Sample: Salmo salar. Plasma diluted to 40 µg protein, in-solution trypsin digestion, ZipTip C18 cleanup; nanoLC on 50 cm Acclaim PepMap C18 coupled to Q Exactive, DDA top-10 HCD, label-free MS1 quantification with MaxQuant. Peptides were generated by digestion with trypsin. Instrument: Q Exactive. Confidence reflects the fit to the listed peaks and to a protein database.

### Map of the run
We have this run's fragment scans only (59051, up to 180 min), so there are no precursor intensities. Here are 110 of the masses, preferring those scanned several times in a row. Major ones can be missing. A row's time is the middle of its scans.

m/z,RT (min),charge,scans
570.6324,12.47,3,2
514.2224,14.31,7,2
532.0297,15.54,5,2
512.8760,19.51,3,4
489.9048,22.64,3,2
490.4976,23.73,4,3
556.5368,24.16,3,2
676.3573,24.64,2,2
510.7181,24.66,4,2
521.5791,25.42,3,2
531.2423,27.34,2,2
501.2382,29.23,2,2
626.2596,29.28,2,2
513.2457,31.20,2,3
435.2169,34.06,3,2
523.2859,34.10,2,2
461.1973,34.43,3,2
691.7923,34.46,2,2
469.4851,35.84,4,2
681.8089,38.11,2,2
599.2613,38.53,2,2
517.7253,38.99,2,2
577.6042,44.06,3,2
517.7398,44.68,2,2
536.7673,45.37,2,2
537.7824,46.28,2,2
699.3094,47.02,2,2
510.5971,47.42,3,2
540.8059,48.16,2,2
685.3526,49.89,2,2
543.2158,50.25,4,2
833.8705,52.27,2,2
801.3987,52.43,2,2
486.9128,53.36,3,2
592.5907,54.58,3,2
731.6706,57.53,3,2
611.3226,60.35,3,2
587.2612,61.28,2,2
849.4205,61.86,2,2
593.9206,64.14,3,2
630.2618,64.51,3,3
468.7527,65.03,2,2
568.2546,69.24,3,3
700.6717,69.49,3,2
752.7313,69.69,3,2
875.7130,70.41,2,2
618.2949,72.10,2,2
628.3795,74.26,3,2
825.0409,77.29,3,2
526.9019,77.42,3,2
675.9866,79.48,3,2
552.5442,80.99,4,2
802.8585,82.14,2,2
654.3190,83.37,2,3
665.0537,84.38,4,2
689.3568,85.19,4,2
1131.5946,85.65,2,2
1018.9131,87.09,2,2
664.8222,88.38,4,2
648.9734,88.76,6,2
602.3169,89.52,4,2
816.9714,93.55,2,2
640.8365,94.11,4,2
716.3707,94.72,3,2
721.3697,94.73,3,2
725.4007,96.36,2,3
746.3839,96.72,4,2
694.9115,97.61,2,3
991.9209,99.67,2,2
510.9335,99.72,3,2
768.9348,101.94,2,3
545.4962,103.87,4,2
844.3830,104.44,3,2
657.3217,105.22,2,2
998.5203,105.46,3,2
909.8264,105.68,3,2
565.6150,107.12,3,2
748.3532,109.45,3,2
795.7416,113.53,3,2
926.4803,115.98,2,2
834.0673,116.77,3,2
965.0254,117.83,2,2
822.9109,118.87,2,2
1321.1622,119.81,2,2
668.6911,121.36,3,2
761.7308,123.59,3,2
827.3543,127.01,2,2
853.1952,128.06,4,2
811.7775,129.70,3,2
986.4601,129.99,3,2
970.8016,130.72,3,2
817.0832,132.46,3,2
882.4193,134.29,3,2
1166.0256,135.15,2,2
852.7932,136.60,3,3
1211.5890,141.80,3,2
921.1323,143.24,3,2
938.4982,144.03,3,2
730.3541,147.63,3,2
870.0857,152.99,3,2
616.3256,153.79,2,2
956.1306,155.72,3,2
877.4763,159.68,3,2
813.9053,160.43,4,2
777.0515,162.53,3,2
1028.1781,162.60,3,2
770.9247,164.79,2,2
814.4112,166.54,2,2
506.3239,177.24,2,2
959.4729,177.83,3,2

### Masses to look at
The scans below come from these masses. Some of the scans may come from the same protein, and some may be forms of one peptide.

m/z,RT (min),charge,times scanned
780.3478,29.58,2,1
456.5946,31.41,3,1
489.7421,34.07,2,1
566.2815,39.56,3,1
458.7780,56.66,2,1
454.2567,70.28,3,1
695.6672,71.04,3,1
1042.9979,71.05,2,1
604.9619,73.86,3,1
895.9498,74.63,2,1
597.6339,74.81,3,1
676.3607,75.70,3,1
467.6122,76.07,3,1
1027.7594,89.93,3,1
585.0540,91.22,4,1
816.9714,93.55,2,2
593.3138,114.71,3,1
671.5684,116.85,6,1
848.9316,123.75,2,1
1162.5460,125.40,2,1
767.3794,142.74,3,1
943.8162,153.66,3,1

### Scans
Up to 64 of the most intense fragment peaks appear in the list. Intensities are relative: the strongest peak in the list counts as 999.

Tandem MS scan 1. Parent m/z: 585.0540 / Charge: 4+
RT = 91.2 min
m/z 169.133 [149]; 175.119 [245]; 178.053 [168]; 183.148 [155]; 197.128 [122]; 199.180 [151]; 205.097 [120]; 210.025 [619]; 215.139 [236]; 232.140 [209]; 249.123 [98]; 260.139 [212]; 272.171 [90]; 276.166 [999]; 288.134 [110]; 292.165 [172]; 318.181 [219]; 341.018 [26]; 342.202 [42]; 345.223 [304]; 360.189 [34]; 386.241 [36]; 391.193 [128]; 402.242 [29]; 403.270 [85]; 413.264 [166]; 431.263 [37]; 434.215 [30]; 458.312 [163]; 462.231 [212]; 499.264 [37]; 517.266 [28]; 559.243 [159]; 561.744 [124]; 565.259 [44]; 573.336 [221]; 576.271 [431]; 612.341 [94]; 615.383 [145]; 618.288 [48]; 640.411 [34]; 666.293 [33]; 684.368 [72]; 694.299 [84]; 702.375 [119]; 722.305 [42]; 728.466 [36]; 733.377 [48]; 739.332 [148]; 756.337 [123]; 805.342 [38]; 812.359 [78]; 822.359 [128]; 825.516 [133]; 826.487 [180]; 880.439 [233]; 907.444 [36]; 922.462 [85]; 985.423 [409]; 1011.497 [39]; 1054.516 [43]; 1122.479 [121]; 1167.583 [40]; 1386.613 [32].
Peak assignments:
175.119: y1
276.166: y2
391.193: y3
462.231: y4
576.271: y5
739.332: y6
205.097: b2
318.181: b3
431.263: b4
559.243: y5-NH3
722.305: y6-NH3
403.270: a4
342.202: internal-LLD
Top hit: FGILLDYKKGEVSFYNADTR picked at isotope +1, good

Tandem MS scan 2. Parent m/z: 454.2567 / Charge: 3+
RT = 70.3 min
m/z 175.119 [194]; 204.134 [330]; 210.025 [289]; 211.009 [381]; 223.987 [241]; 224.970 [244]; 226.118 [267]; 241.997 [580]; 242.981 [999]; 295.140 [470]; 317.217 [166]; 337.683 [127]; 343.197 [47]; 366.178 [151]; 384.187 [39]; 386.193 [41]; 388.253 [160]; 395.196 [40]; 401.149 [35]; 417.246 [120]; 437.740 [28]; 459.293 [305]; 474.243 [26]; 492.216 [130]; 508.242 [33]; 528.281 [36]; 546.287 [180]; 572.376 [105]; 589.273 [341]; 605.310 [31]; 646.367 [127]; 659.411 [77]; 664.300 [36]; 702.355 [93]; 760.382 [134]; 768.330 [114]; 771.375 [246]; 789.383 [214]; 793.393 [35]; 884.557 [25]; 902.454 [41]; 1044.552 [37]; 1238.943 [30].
Peak assignments:
204.134: y2
317.217: y3
388.253: y4
459.293: y5
572.376: y6
659.411: y7
474.243: b4
589.273: b5
295.140: b5++
702.355: b6
789.383: b7
395.196: b7++
1044.552: b10
771.375: b7-H2O
386.193: b7-H2O++
343.197: internal-SLAA
492.216: internal-GRYD
Top hit: PGRYDLSLAALGK, firm

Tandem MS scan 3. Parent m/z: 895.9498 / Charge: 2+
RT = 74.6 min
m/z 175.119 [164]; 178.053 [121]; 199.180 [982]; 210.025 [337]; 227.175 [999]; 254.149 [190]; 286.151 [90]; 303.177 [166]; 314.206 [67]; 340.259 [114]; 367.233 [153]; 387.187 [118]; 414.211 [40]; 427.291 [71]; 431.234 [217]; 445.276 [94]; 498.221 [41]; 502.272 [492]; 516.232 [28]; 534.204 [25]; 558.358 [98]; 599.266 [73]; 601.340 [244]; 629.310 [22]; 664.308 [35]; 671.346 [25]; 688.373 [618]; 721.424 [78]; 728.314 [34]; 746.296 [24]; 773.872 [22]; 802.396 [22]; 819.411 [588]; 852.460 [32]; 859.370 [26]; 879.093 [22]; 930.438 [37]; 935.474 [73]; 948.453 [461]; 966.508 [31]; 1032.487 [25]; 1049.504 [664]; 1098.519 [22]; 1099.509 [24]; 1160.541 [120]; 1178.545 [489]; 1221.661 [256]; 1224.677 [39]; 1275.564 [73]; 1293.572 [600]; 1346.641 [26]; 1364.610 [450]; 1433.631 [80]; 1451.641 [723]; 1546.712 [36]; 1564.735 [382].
Peak assignments:
175.119: y1
303.177: y2
431.234: y3
502.272: y4
601.340: y5
688.373: y6
819.411: y7
948.453: y8
1049.504: y9
1178.545: y10
1293.572: y11
1364.610: y12
1451.641: y13
1564.735: y14
227.175: b2
340.259: b3
427.291: b4
286.151: y2-NH3
414.211: y3-NH3
671.346: y6-NH3
930.438: y8-H2O
1160.541: y10-H2O
1275.564: y11-H2O
1433.631: y13-H2O
1546.712: y14-H2O
199.180: a2
314.206: internal-ILS
387.187: internal-LSAD
Top hit: IILSADETEMSVAQQR, firm

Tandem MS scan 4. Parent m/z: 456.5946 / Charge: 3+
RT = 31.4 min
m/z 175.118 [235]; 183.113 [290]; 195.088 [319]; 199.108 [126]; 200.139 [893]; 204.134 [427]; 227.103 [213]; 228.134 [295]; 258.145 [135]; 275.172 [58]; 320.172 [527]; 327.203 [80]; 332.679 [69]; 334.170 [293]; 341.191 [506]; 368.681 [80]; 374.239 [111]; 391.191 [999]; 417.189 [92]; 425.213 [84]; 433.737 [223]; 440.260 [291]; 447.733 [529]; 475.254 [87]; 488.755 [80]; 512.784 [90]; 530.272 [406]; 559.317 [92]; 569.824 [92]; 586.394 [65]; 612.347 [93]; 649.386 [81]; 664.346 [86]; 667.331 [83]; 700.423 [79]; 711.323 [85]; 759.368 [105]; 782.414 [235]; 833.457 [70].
Peak assignments:
275.172: y2
374.239: y3
586.394: y5
700.423: y6
417.189: b3
530.272: b4
667.331: b5
334.170: b5++
391.191: b6++
447.733: b7++
258.145: y2-NH3
488.755: b8-NH3++
327.203: internal-NLV
Top hit: MRELHNLVVQK picked at isotope +1, firm

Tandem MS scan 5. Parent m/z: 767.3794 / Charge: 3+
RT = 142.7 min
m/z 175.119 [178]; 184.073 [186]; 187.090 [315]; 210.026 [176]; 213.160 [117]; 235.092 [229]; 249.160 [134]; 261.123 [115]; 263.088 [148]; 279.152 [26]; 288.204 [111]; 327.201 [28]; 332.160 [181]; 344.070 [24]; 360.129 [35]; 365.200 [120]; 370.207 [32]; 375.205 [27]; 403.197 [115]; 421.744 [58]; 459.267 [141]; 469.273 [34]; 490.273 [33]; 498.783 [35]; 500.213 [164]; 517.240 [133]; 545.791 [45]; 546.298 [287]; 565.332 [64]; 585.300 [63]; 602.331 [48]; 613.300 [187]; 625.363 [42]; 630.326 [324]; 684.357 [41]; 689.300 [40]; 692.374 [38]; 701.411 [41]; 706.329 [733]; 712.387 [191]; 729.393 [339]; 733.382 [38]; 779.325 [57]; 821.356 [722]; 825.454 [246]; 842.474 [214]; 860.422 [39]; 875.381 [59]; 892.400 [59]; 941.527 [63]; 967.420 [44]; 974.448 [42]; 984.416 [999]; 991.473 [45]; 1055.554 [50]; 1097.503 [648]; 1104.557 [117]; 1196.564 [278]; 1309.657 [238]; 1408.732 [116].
Peak assignments:
175.119: y1
288.204: y2
459.267: y4
546.298: y5
706.329: y6
821.356: y7
984.416: y8
1097.503: y9
1196.564: y10
1309.657: y11
1408.732: y12
263.088: b2
779.325: b7
892.400: b8
991.473: b9
1104.557: b10
689.300: y6-NH3
875.381: b8-NH3
974.448: b9-NH3
235.092: a2
213.160: internal-LV
261.123: internal-PY
327.201: internal-NLV
332.160: internal-PYA
370.207: internal-AANL
403.197: internal-PYAA
517.240: internal-PYAAN
630.326: internal-PYAANL
Top hit: MMPYAANLVLVLYDC[+57.0215]SGNLR, firm

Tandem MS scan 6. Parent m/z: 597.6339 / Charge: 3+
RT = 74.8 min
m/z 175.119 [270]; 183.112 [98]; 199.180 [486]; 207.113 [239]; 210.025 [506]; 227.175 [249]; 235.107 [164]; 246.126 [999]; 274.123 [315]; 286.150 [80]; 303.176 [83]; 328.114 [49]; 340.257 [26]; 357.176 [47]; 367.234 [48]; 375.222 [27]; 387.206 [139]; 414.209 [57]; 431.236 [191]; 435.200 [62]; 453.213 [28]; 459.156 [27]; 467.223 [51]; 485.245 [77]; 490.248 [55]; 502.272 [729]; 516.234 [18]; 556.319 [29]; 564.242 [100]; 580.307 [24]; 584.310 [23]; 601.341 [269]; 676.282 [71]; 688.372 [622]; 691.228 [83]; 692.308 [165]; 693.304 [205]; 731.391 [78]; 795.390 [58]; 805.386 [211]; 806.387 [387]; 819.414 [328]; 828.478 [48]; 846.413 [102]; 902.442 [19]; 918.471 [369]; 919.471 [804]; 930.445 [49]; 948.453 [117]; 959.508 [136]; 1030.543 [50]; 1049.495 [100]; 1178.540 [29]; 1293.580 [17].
Same neutral mass as scan 3, in a different charge state and at about the same time. The peaks in common include that scan's y4, y5, y6, y7, y8, y9, y10 and y11.
Peak assignments:
175.119: y1
303.176: y2
431.236: y3
502.272: y4
601.341: y5
688.372: y6
819.414: y7
948.453: y8
1049.495: y9
1178.540: y10
1293.580: y11
227.175: b2
340.257: b3
286.150: y2-NH3
414.209: y3-NH3
485.245: y4-NH3
584.310: y5-NH3
930.445: y8-H2O
199.180: a2
Top hit: IILSADETEMSVAQQR, firm
Probably mixed in: C[+57.0215]ILLQEMER/2 at m/z 596.30, with b2 274.123, b3 387.206, y3 435.200, y4 564.242, y6 805.386, y7 918.471

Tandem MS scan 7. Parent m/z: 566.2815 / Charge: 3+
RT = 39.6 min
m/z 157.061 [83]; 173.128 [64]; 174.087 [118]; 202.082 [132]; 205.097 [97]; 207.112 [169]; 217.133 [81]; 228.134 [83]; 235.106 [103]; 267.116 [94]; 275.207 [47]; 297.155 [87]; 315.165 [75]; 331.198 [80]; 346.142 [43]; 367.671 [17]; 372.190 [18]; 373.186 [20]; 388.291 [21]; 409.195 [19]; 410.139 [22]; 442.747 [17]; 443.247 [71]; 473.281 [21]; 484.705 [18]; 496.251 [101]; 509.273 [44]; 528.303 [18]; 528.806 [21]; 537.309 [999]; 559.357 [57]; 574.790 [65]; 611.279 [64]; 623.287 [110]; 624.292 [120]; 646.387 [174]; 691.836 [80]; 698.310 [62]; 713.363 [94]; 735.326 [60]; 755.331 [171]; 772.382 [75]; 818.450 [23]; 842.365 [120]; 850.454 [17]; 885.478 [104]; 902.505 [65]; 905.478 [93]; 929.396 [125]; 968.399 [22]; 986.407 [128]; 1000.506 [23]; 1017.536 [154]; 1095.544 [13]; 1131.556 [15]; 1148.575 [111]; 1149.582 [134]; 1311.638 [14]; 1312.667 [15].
Peak assignments:
275.207: y2
388.291: y3
559.357: y5
646.387: y6
902.505: y8
1017.536: y9
509.273: y9++
1148.575: y10
574.790: y10++
1311.638: y11
691.836: y12++
202.082: b2
315.165: b3
885.478: y8-NH3
442.747: y8-H2O++
443.247: y8-NH3++
1000.506: y9-NH3
1131.556: y10-NH3
297.155: b3-H2O
174.087: a2
372.190: internal-SGNL
410.139: internal-YMD
1149.582: y10 iso1
Top hit: NSIAYMDQQSGNLKK, firm
Probably mixed in: FGSSGSDSSFR/2 at m/z 567.25, with b2 205.097, y4 496.251, y5 611.279, y6 698.310, y7 755.331, y8 842.365, y9 929.396

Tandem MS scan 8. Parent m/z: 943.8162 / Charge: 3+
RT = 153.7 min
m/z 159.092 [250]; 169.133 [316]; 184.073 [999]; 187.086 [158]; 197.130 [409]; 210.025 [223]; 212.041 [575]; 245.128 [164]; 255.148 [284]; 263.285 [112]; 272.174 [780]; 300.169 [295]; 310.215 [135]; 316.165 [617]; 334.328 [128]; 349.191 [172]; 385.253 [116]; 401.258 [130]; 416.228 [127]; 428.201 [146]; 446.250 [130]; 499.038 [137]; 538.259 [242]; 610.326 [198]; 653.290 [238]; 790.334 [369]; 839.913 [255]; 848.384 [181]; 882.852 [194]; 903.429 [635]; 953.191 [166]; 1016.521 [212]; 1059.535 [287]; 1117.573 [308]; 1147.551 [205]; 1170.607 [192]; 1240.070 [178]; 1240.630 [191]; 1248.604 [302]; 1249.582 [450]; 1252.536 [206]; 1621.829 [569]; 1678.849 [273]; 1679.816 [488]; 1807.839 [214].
Peak assignments:
538.259: y4
653.290: y5
790.334: y6
903.429: y7
1016.521: y8
1117.573: y9
1248.604: y10
1621.829: y13
1678.849: y14
839.913: y14++
1807.839: y15
300.169: b2
272.174: a2
385.253: a3
310.215: internal-PVI
159.092: Imm-W
Top hit: WLLNGEPVIEGPYIMTLIHDFSER, good

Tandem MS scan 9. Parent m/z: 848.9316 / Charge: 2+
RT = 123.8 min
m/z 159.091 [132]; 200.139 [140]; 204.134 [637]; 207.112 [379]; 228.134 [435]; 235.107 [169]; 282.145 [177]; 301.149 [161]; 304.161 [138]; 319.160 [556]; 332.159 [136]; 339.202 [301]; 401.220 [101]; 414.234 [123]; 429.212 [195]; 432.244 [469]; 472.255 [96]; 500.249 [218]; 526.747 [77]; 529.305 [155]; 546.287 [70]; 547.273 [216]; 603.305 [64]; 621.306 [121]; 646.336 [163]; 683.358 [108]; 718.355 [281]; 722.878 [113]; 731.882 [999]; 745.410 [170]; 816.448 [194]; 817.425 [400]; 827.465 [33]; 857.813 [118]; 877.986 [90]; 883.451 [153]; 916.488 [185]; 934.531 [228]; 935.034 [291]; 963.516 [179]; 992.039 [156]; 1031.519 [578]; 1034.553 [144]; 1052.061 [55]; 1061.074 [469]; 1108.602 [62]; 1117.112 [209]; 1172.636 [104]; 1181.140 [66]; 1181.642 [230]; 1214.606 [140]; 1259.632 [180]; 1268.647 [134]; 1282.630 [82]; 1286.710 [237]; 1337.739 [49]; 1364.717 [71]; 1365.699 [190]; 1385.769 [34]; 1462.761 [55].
Peak assignments:
1268.647: y10
1365.699: y11
683.358: y11++
1462.761: y12
731.882: y12++
235.107: b2
332.159: b3
429.212: b4
722.878: y12-H2O++
207.112: a2
304.161: a3
401.220: a4
Top hit: AYPPLC[+57.0215]LQNINHTR, speculative

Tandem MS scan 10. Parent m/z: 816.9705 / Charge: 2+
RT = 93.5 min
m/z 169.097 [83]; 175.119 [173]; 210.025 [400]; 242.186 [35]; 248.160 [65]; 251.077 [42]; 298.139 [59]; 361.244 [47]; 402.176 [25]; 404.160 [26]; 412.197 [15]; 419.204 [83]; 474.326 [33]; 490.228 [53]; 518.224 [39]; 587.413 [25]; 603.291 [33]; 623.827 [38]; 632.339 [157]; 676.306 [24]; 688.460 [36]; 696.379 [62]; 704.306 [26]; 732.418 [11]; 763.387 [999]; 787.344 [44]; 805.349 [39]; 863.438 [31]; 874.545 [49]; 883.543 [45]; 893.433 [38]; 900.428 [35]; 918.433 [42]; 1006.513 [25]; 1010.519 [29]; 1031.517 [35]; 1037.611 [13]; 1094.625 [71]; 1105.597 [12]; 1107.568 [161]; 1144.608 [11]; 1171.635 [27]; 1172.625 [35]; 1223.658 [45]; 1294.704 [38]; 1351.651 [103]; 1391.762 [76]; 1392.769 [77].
Peak assignments:
248.160: y2
361.244: y3
474.326: y4
587.413: y5
688.460: y6
874.545: y7
1037.611: y8
1094.625: y9
1223.658: y10
1294.704: y11
1391.762: y12
696.379: y12++
242.186: b2
1392.769: y12 iso1
Top hit: LKPAEGYWTIILTK, firm

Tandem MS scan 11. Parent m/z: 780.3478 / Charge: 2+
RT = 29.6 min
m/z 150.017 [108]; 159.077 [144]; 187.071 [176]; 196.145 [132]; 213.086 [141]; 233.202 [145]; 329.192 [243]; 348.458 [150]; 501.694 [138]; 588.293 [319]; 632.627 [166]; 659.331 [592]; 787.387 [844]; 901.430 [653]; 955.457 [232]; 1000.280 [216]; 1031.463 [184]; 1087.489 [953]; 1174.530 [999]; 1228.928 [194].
Peak assignments:
329.192: y3
588.293: y6
659.331: y7
787.387: y9
901.430: y10
1087.489: y12
1174.530: y13
187.071: b2
159.077: a2
Top hit: GEAGASGENGAAGAMGPR, good

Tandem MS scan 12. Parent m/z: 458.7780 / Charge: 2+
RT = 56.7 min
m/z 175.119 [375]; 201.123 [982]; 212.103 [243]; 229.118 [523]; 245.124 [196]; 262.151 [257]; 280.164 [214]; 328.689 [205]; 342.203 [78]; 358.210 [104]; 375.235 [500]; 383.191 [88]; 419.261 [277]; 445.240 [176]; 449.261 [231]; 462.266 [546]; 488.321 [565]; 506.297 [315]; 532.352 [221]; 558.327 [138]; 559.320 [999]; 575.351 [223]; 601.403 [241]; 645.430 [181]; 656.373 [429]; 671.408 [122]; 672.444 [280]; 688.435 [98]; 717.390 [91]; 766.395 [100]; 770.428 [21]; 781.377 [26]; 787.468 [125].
Peak assignments: nothing assigned
Top hit: none found

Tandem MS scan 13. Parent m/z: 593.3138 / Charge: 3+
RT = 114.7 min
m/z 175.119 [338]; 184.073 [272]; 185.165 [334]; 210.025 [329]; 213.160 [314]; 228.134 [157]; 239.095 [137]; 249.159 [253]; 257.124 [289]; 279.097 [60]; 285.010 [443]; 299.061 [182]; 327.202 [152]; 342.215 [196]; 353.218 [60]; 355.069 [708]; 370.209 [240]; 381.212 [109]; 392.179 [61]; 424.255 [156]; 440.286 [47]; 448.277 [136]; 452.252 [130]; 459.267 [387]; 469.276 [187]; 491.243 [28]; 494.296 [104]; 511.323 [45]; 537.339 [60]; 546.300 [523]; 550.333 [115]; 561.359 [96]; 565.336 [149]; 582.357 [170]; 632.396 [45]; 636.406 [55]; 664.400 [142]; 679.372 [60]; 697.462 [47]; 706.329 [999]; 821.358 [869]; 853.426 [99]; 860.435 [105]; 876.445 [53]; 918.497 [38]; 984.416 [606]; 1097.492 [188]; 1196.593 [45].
Relative to scan 5, the neutral mass is about 522.20 Da lighter. Recurring here: that scan's y1, y4, y5, y6, y7, y8 and y9. Shifted by that mass: scan 5's b7 to 257.124 (b3 here), b8 to 370.209 (b4 here), b9 to 469.276 (b5 here), b10 to 582.357 (b6 here).
Peak assignments:
175.119: y1
459.267: y4
546.300: y5
706.329: y6
821.358: y7
984.416: y8
1097.492: y9
257.124: b3
370.209: b4
469.276: b5
582.357: b6
452.252: b5-NH3
565.336: b6-NH3
664.400: b7-NH3
342.215: a4
185.165: internal-LV-CO
213.160: internal-LV
228.134: internal-NL
279.097: internal-YD
327.202: internal-NLV
392.179: internal-LYD
440.286: internal-NLVL
Top hit: AANLVLVLYDC[+57.0215]SGNLR, firm

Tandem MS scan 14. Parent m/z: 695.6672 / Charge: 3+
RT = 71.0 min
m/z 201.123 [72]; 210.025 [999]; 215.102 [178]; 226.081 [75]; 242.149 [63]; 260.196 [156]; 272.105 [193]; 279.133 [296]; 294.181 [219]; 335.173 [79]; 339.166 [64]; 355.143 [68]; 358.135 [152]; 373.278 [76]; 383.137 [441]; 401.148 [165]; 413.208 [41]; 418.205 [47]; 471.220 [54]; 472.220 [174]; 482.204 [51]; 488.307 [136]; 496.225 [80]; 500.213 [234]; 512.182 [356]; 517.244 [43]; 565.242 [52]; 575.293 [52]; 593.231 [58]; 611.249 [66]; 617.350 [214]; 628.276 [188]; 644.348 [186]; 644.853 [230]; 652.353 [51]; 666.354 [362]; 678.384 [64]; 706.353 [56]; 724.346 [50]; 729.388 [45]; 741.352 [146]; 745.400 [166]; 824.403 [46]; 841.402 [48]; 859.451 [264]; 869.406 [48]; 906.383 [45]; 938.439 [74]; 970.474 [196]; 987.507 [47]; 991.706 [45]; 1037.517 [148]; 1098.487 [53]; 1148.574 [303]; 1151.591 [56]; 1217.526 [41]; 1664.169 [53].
Peak assignments:
260.196: y2
373.278: y3
488.307: y4
617.350: y5
745.400: y6
859.451: y7
987.507: y8
272.105: b2
401.148: b3
500.213: b4
628.276: b5
741.352: b6
869.406: b7
1098.487: b9
970.474: y8-NH3
383.137: b3-H2O
482.204: b4-H2O
611.249: b5-NH3
472.220: a4
358.135: internal-QND
471.220: internal-LQND
Top hit: C[+39.9949]KEVQLQNDQNQEDLLK, fair

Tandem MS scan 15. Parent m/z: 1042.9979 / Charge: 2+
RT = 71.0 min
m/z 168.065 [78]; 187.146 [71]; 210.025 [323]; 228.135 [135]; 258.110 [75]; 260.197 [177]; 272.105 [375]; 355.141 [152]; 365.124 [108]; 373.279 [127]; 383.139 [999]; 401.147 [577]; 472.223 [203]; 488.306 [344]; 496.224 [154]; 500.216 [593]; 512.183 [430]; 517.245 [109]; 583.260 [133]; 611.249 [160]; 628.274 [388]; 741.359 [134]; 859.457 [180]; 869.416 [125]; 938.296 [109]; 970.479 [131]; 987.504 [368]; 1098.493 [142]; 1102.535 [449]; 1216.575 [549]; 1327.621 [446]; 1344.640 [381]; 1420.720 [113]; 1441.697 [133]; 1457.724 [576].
Peak assignments:
260.197: y2
373.279: y3
488.306: y4
859.457: y7
987.504: y8
1102.535: y9
1216.575: y10
1344.640: y11
1457.724: y12
272.105: b2
401.147: b3
500.216: b4
628.274: b5
741.359: b6
869.416: b7
1098.493: b9
970.479: y8-NH3
1327.621: y11-NH3
383.139: b3-H2O
611.249: b5-NH3
472.223: a4
228.135: internal-VQ
258.110: internal-QE
Top hit: C[+39.9949]KEVQLQNDQNQEDLLK, fair

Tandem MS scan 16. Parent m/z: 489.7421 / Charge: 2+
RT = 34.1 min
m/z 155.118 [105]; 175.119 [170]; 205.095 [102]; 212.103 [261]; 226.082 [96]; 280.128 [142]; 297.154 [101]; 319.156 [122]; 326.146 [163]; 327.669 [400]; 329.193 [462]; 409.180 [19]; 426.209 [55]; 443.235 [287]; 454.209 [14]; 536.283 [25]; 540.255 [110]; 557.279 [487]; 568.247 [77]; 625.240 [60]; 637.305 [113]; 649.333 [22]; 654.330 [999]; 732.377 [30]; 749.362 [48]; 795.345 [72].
Peak assignments:
175.119: y1
329.193: y3
443.235: y4
557.279: y5
654.330: y6
327.669: y6++
226.082: b2
426.209: y4-NH3
540.255: y5-NH3
637.305: y6-NH3
319.156: y6-NH3++
297.154: a3
212.103: internal-PN
326.146: internal-PNN
Top hit: [-17.0265]-QNVPNNPGR, firm

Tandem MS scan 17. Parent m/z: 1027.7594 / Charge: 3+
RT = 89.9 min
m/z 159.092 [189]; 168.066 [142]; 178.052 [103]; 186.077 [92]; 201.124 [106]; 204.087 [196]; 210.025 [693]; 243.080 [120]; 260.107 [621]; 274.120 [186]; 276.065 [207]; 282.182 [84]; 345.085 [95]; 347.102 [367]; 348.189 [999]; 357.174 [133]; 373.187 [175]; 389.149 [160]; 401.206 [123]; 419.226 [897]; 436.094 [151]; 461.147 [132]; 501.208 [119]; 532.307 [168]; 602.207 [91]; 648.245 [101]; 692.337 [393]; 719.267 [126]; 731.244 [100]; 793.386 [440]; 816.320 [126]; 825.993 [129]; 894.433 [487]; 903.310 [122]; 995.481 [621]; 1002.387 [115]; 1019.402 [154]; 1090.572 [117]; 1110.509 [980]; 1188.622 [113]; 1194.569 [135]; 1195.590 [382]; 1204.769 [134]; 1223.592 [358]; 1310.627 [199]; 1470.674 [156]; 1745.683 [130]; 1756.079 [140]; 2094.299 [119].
Peak assignments: nothing assigned
Top hit: unassigned

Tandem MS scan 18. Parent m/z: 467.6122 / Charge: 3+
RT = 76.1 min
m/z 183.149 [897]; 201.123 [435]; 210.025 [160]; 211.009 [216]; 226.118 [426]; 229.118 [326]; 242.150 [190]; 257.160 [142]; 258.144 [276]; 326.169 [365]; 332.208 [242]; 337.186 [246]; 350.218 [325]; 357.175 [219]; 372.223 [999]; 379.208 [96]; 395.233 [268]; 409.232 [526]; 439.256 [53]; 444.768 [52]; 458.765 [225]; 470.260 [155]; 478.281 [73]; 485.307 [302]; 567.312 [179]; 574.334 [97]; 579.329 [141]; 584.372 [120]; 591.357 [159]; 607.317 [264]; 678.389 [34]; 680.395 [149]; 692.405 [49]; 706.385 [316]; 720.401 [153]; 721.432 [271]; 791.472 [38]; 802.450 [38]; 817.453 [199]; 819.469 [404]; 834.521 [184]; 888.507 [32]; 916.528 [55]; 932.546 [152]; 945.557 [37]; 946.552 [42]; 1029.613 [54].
Peak assignments:
372.223: y3
485.307: y4
584.372: y5
721.432: y6
834.521: y7
326.169: b3
439.256: b4
567.312: b5
680.395: b6
817.453: b7
409.232: b7++
916.528: b8
458.765: b8++
1029.613: b9
257.160: y2-H2O
258.144: y2-NH3
945.557: y8-NH3
183.149: a2
201.123: internal-LD-CO
226.118: internal-PQ
229.118: internal-LD
242.150: internal-IQ
350.218: internal-LHV
357.175: internal-DIQ
379.208: internal-QLH
470.260: internal-LDIQ
946.552: y8-NH3 iso1
Top hit: PLDIQLHVLPQK, firm

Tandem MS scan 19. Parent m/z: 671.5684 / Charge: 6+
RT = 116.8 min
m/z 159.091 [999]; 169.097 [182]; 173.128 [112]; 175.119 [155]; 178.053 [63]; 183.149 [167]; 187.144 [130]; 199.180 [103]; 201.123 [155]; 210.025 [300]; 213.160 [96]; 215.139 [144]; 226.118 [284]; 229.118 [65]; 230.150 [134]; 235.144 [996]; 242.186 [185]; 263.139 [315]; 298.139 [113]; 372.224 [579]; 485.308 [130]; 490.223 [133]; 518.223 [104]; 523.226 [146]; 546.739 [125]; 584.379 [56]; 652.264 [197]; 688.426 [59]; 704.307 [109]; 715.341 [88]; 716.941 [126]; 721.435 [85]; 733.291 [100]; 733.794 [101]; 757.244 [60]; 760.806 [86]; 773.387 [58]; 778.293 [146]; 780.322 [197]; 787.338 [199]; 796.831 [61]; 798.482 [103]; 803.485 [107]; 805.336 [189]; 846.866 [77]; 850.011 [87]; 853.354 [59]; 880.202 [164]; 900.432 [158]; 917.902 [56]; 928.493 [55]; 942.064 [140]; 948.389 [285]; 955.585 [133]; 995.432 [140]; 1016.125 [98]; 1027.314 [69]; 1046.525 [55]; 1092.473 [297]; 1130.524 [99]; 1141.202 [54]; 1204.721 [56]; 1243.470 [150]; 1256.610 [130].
Peak assignments:
372.224: y3
485.308: y4
584.379: y5
721.435: y6
850.011: y15++
942.064: y17++
760.806: y21+++
1204.721: y22++
803.485: y22+++
242.186: b2
1046.525: b9
298.139: internal-PAE
518.223: internal-PAEGY
704.307: internal-PAEGYW
159.091: Imm-W
Top hit: LKPAEGYWTIILTKQGVLKALAARPLDIQLHVLPQK picked at isotope +2, good

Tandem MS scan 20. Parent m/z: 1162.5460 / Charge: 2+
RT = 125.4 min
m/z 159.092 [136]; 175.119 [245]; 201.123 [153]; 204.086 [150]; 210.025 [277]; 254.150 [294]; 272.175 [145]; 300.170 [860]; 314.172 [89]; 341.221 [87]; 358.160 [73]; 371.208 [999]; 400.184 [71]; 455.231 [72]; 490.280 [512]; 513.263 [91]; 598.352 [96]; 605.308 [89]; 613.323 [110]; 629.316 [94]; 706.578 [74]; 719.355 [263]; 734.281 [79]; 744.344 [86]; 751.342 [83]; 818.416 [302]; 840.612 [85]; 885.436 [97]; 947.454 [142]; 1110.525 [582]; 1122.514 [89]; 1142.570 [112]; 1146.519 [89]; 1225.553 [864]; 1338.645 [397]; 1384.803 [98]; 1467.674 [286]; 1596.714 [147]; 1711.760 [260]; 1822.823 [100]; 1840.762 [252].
Peak assignments:
175.119: y1
490.280: y4
605.308: y5
719.355: y6
818.416: y7
947.454: y8
1110.525: y9
1225.553: y10
1338.645: y11
1467.674: y12
1596.714: y13
1711.760: y14
1840.762: y15
300.170: b2
371.208: b3
613.323: b5
272.175: a2
314.172: internal-AIE
358.160: internal-IED
400.184: internal-VNDA
159.092: Imm-W
Top hit: LWAIEDEEIDYEVNDALMR, firm

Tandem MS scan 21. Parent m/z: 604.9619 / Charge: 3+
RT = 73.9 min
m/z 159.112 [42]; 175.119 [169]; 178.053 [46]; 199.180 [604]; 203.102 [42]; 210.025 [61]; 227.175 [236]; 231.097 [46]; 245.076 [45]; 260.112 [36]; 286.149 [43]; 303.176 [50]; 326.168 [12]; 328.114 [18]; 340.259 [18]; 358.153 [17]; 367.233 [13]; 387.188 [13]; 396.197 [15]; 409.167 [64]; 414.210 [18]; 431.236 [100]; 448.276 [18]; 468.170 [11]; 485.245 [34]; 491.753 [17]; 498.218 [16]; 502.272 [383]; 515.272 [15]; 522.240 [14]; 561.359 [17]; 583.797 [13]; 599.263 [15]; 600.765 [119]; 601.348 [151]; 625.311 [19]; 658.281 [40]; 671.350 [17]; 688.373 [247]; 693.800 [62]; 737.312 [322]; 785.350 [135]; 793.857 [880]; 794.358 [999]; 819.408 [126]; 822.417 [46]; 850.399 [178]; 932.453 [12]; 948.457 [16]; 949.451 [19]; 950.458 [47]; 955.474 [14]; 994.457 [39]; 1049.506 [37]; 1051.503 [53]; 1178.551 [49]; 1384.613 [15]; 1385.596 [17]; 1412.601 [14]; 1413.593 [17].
Compared with scan 3, the neutral mass is about 21.98 Da heavier. Recurring here: that scan's y1, y2, y3, y4, y6, y7, y8 and y9.
Peak assignments:
175.119: y1
303.176: y2
431.236: y3
502.272: y4
688.373: y6
819.408: y7
948.457: y8
1049.506: y9
600.765: y10++
658.281: y11++
693.800: y12++
737.312: y13++
793.857: y14++
850.399: y15++
227.175: b2
340.259: b3
286.149: y2-NH3
414.210: y3-NH3
485.245: y4-NH3
671.350: y6-NH3
785.350: y14-NH3++
199.180: a2
203.102: internal-TE-CO
231.097: internal-TE
387.188: internal-LSAD
794.358: y14++ iso1
Top hit: IILSADETEMSVAQQR with a sodium ion in place of a proton (+21.982 Da); the site is not settled, good

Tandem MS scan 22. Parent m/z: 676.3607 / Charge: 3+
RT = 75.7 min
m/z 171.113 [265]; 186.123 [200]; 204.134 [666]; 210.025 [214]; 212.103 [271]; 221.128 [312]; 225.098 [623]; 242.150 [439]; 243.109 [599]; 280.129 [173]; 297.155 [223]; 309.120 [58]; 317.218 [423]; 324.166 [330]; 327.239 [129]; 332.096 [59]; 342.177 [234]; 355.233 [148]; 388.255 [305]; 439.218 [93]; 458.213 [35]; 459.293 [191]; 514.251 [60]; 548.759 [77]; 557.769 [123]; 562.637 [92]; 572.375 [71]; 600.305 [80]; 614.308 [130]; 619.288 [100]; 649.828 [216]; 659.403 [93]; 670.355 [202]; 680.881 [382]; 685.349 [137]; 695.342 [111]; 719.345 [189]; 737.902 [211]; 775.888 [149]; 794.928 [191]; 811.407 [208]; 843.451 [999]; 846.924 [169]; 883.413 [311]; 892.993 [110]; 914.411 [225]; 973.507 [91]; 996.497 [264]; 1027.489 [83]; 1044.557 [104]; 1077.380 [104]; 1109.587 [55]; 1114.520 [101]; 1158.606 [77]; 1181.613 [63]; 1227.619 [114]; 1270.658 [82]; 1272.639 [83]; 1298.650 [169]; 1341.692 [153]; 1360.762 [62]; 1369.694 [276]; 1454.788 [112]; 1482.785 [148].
Against scan 2, the neutral mass is about 666.31 Da heavier. Recurring here: scan 2's y2, y3, y4, y5, y6 and y7.
Peak assignments:
204.134: y2
317.218: y3
388.255: y4
459.293: y5
572.375: y6
659.403: y7
1360.762: y13
680.881: y13++
737.902: y14++
794.928: y15++
843.451: y16++
562.637: y16+++
892.993: y17++
243.109: b2
342.177: b3
186.123: y2-H2O
225.098: b2-H2O
324.166: b3-H2O
619.288: b11-H2O++
719.345: b13-H2O++
775.888: b14-H2O++
811.407: b15-H2O++
846.924: b16-H2O++
670.355: precursor-H2O+++
212.103: internal-PN
Top hit: QNVPNNPGRYDLSLAALGK, firm
Probably mixed in: AVAILSTSFDQAK/2 at m/z 675.87, with b2 171.113, b3 242.150, b4 355.233, y8 883.413, y9 996.497, y10 1109.587

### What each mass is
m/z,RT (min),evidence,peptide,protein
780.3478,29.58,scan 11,GEAGASGENGAAGAMGPR,Collagen alpha-1(I) chain (A0A1S3R8F9)
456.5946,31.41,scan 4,MRELHNLVVQK picked at isotope +1,Multiple inositol polyphosphate phosphatase 1 (A0A1S3N460)
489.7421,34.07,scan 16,[-17.0265]-QNVPNNPGR,Leucine-rich repeat-containing protein DDB_G0290503 isoform X1 (A0ABM3CUI0)
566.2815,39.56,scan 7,NSIAYMDQQSGNLKK,Collagen alpha-1(I) chain (A0A1S3R8F9)
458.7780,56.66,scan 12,unassigned,-
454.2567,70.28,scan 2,PGRYDLSLAALGK,Leucine-rich repeat-containing protein DDB_G0290503 isoform X1 (A0ABM3CUI0)
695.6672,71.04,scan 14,C[+39.9949]KEVQLQNDQNQEDLLK (uncertain),"Leucine-rich repeat-containing protein DDB_G0290503 isoform X1 (A0ABM3CUI0), if the peptide is right"
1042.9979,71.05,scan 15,C[+39.9949]KEVQLQNDQNQEDLLK (uncertain),"Leucine-rich repeat-containing protein DDB_G0290503 isoform X1 (A0ABM3CUI0), if the peptide is right"
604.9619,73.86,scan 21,"IILSADETEMSVAQQR plus a sodium ion in place of a proton (+21.982 Da), site not determined",Leucine-rich repeat-containing protein DDB_G0290503 isoform X1 (A0ABM3CUI0)
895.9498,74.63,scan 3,IILSADETEMSVAQQR,Leucine-rich repeat-containing protein DDB_G0290503 isoform X1 (A0ABM3CUI0)
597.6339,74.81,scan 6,IILSADETEMSVAQQR,Leucine-rich repeat-containing protein DDB_G0290503 isoform X1 (A0ABM3CUI0)
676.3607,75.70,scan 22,QNVPNNPGRYDLSLAALGK,Leucine-rich repeat-containing protein DDB_G0290503 isoform X1 (A0ABM3CUI0)
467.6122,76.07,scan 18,PLDIQLHVLPQK,Leucine-rich repeat-containing protein DDB_G0290503 isoform X1 (A0ABM3CUI0)
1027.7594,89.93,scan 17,unassigned,-
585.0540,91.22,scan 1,FGILLDYKKGEVSFYNADTR picked at isotope +1,Leucine-rich repeat-containing protein DDB_G0290503 isoform X1 (A0ABM3CUI0)
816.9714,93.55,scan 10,LKPAEGYWTIILTK,Leucine-rich repeat-containing protein DDB_G0290503 isoform X1 (A0ABM3CUI0)
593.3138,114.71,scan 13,AANLVLVLYDC[+57.0215]SGNLR,Multiple inositol polyphosphate phosphatase 1 (A0A1S3N460)
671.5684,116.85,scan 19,LKPAEGYWTIILTKQGVLKALAARPLDIQLHVLPQK picked at isotope +2,Leucine-rich repeat-containing protein DDB_G0290503 isoform X1 (A0ABM3CUI0)
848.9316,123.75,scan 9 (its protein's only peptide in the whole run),AYPPLC[+57.0215]LQNINHTR (only a guess),"Carboxylic ester hydrolase (A0A1S3KV22), if the peptide is right (rests on one peptide)"
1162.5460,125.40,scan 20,LWAIEDEEIDYEVNDALMR,Multiple inositol polyphosphate phosphatase 1 (A0A1S3N460)
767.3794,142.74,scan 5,MMPYAANLVLVLYDC[+57.0215]SGNLR,Multiple inositol polyphosphate phosphatase 1 (A0A1S3N460)
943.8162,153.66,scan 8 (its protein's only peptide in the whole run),WLLNGEPVIEGPYIMTLIHDFSER,Tyrosine-protein kinase receptor (A0A1S3NLX7) (rests on one peptide)

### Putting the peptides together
- Scans 1, 2, 3, 6, 10, 16, 18, 19, 21 and 22: 8 peptides of Leucine-rich repeat-containing protein DDB_G0290503 isoform X1 (LOC106569441, A0ABM3CUI0). These scans cover residues 2152-2186 and 2223-2278 of its 2322 residues. Scans 14 and 15 may belong here too.
- Scans 4, 5, 13 and 20: 4 peptides of Multiple inositol polyphosphate phosphatase 1 (LOC106577007, A0A1S3N460). These scans cover residues 97-107, 190-208 and 395-414 of its 467 residues.
- Scans 7 and 11: 2 peptides of Collagen alpha-1(I) chain (LOC106600852, A0A1S3R8F9). These scans cover residues 272-289 and 1357-1371 of its 1449 residues.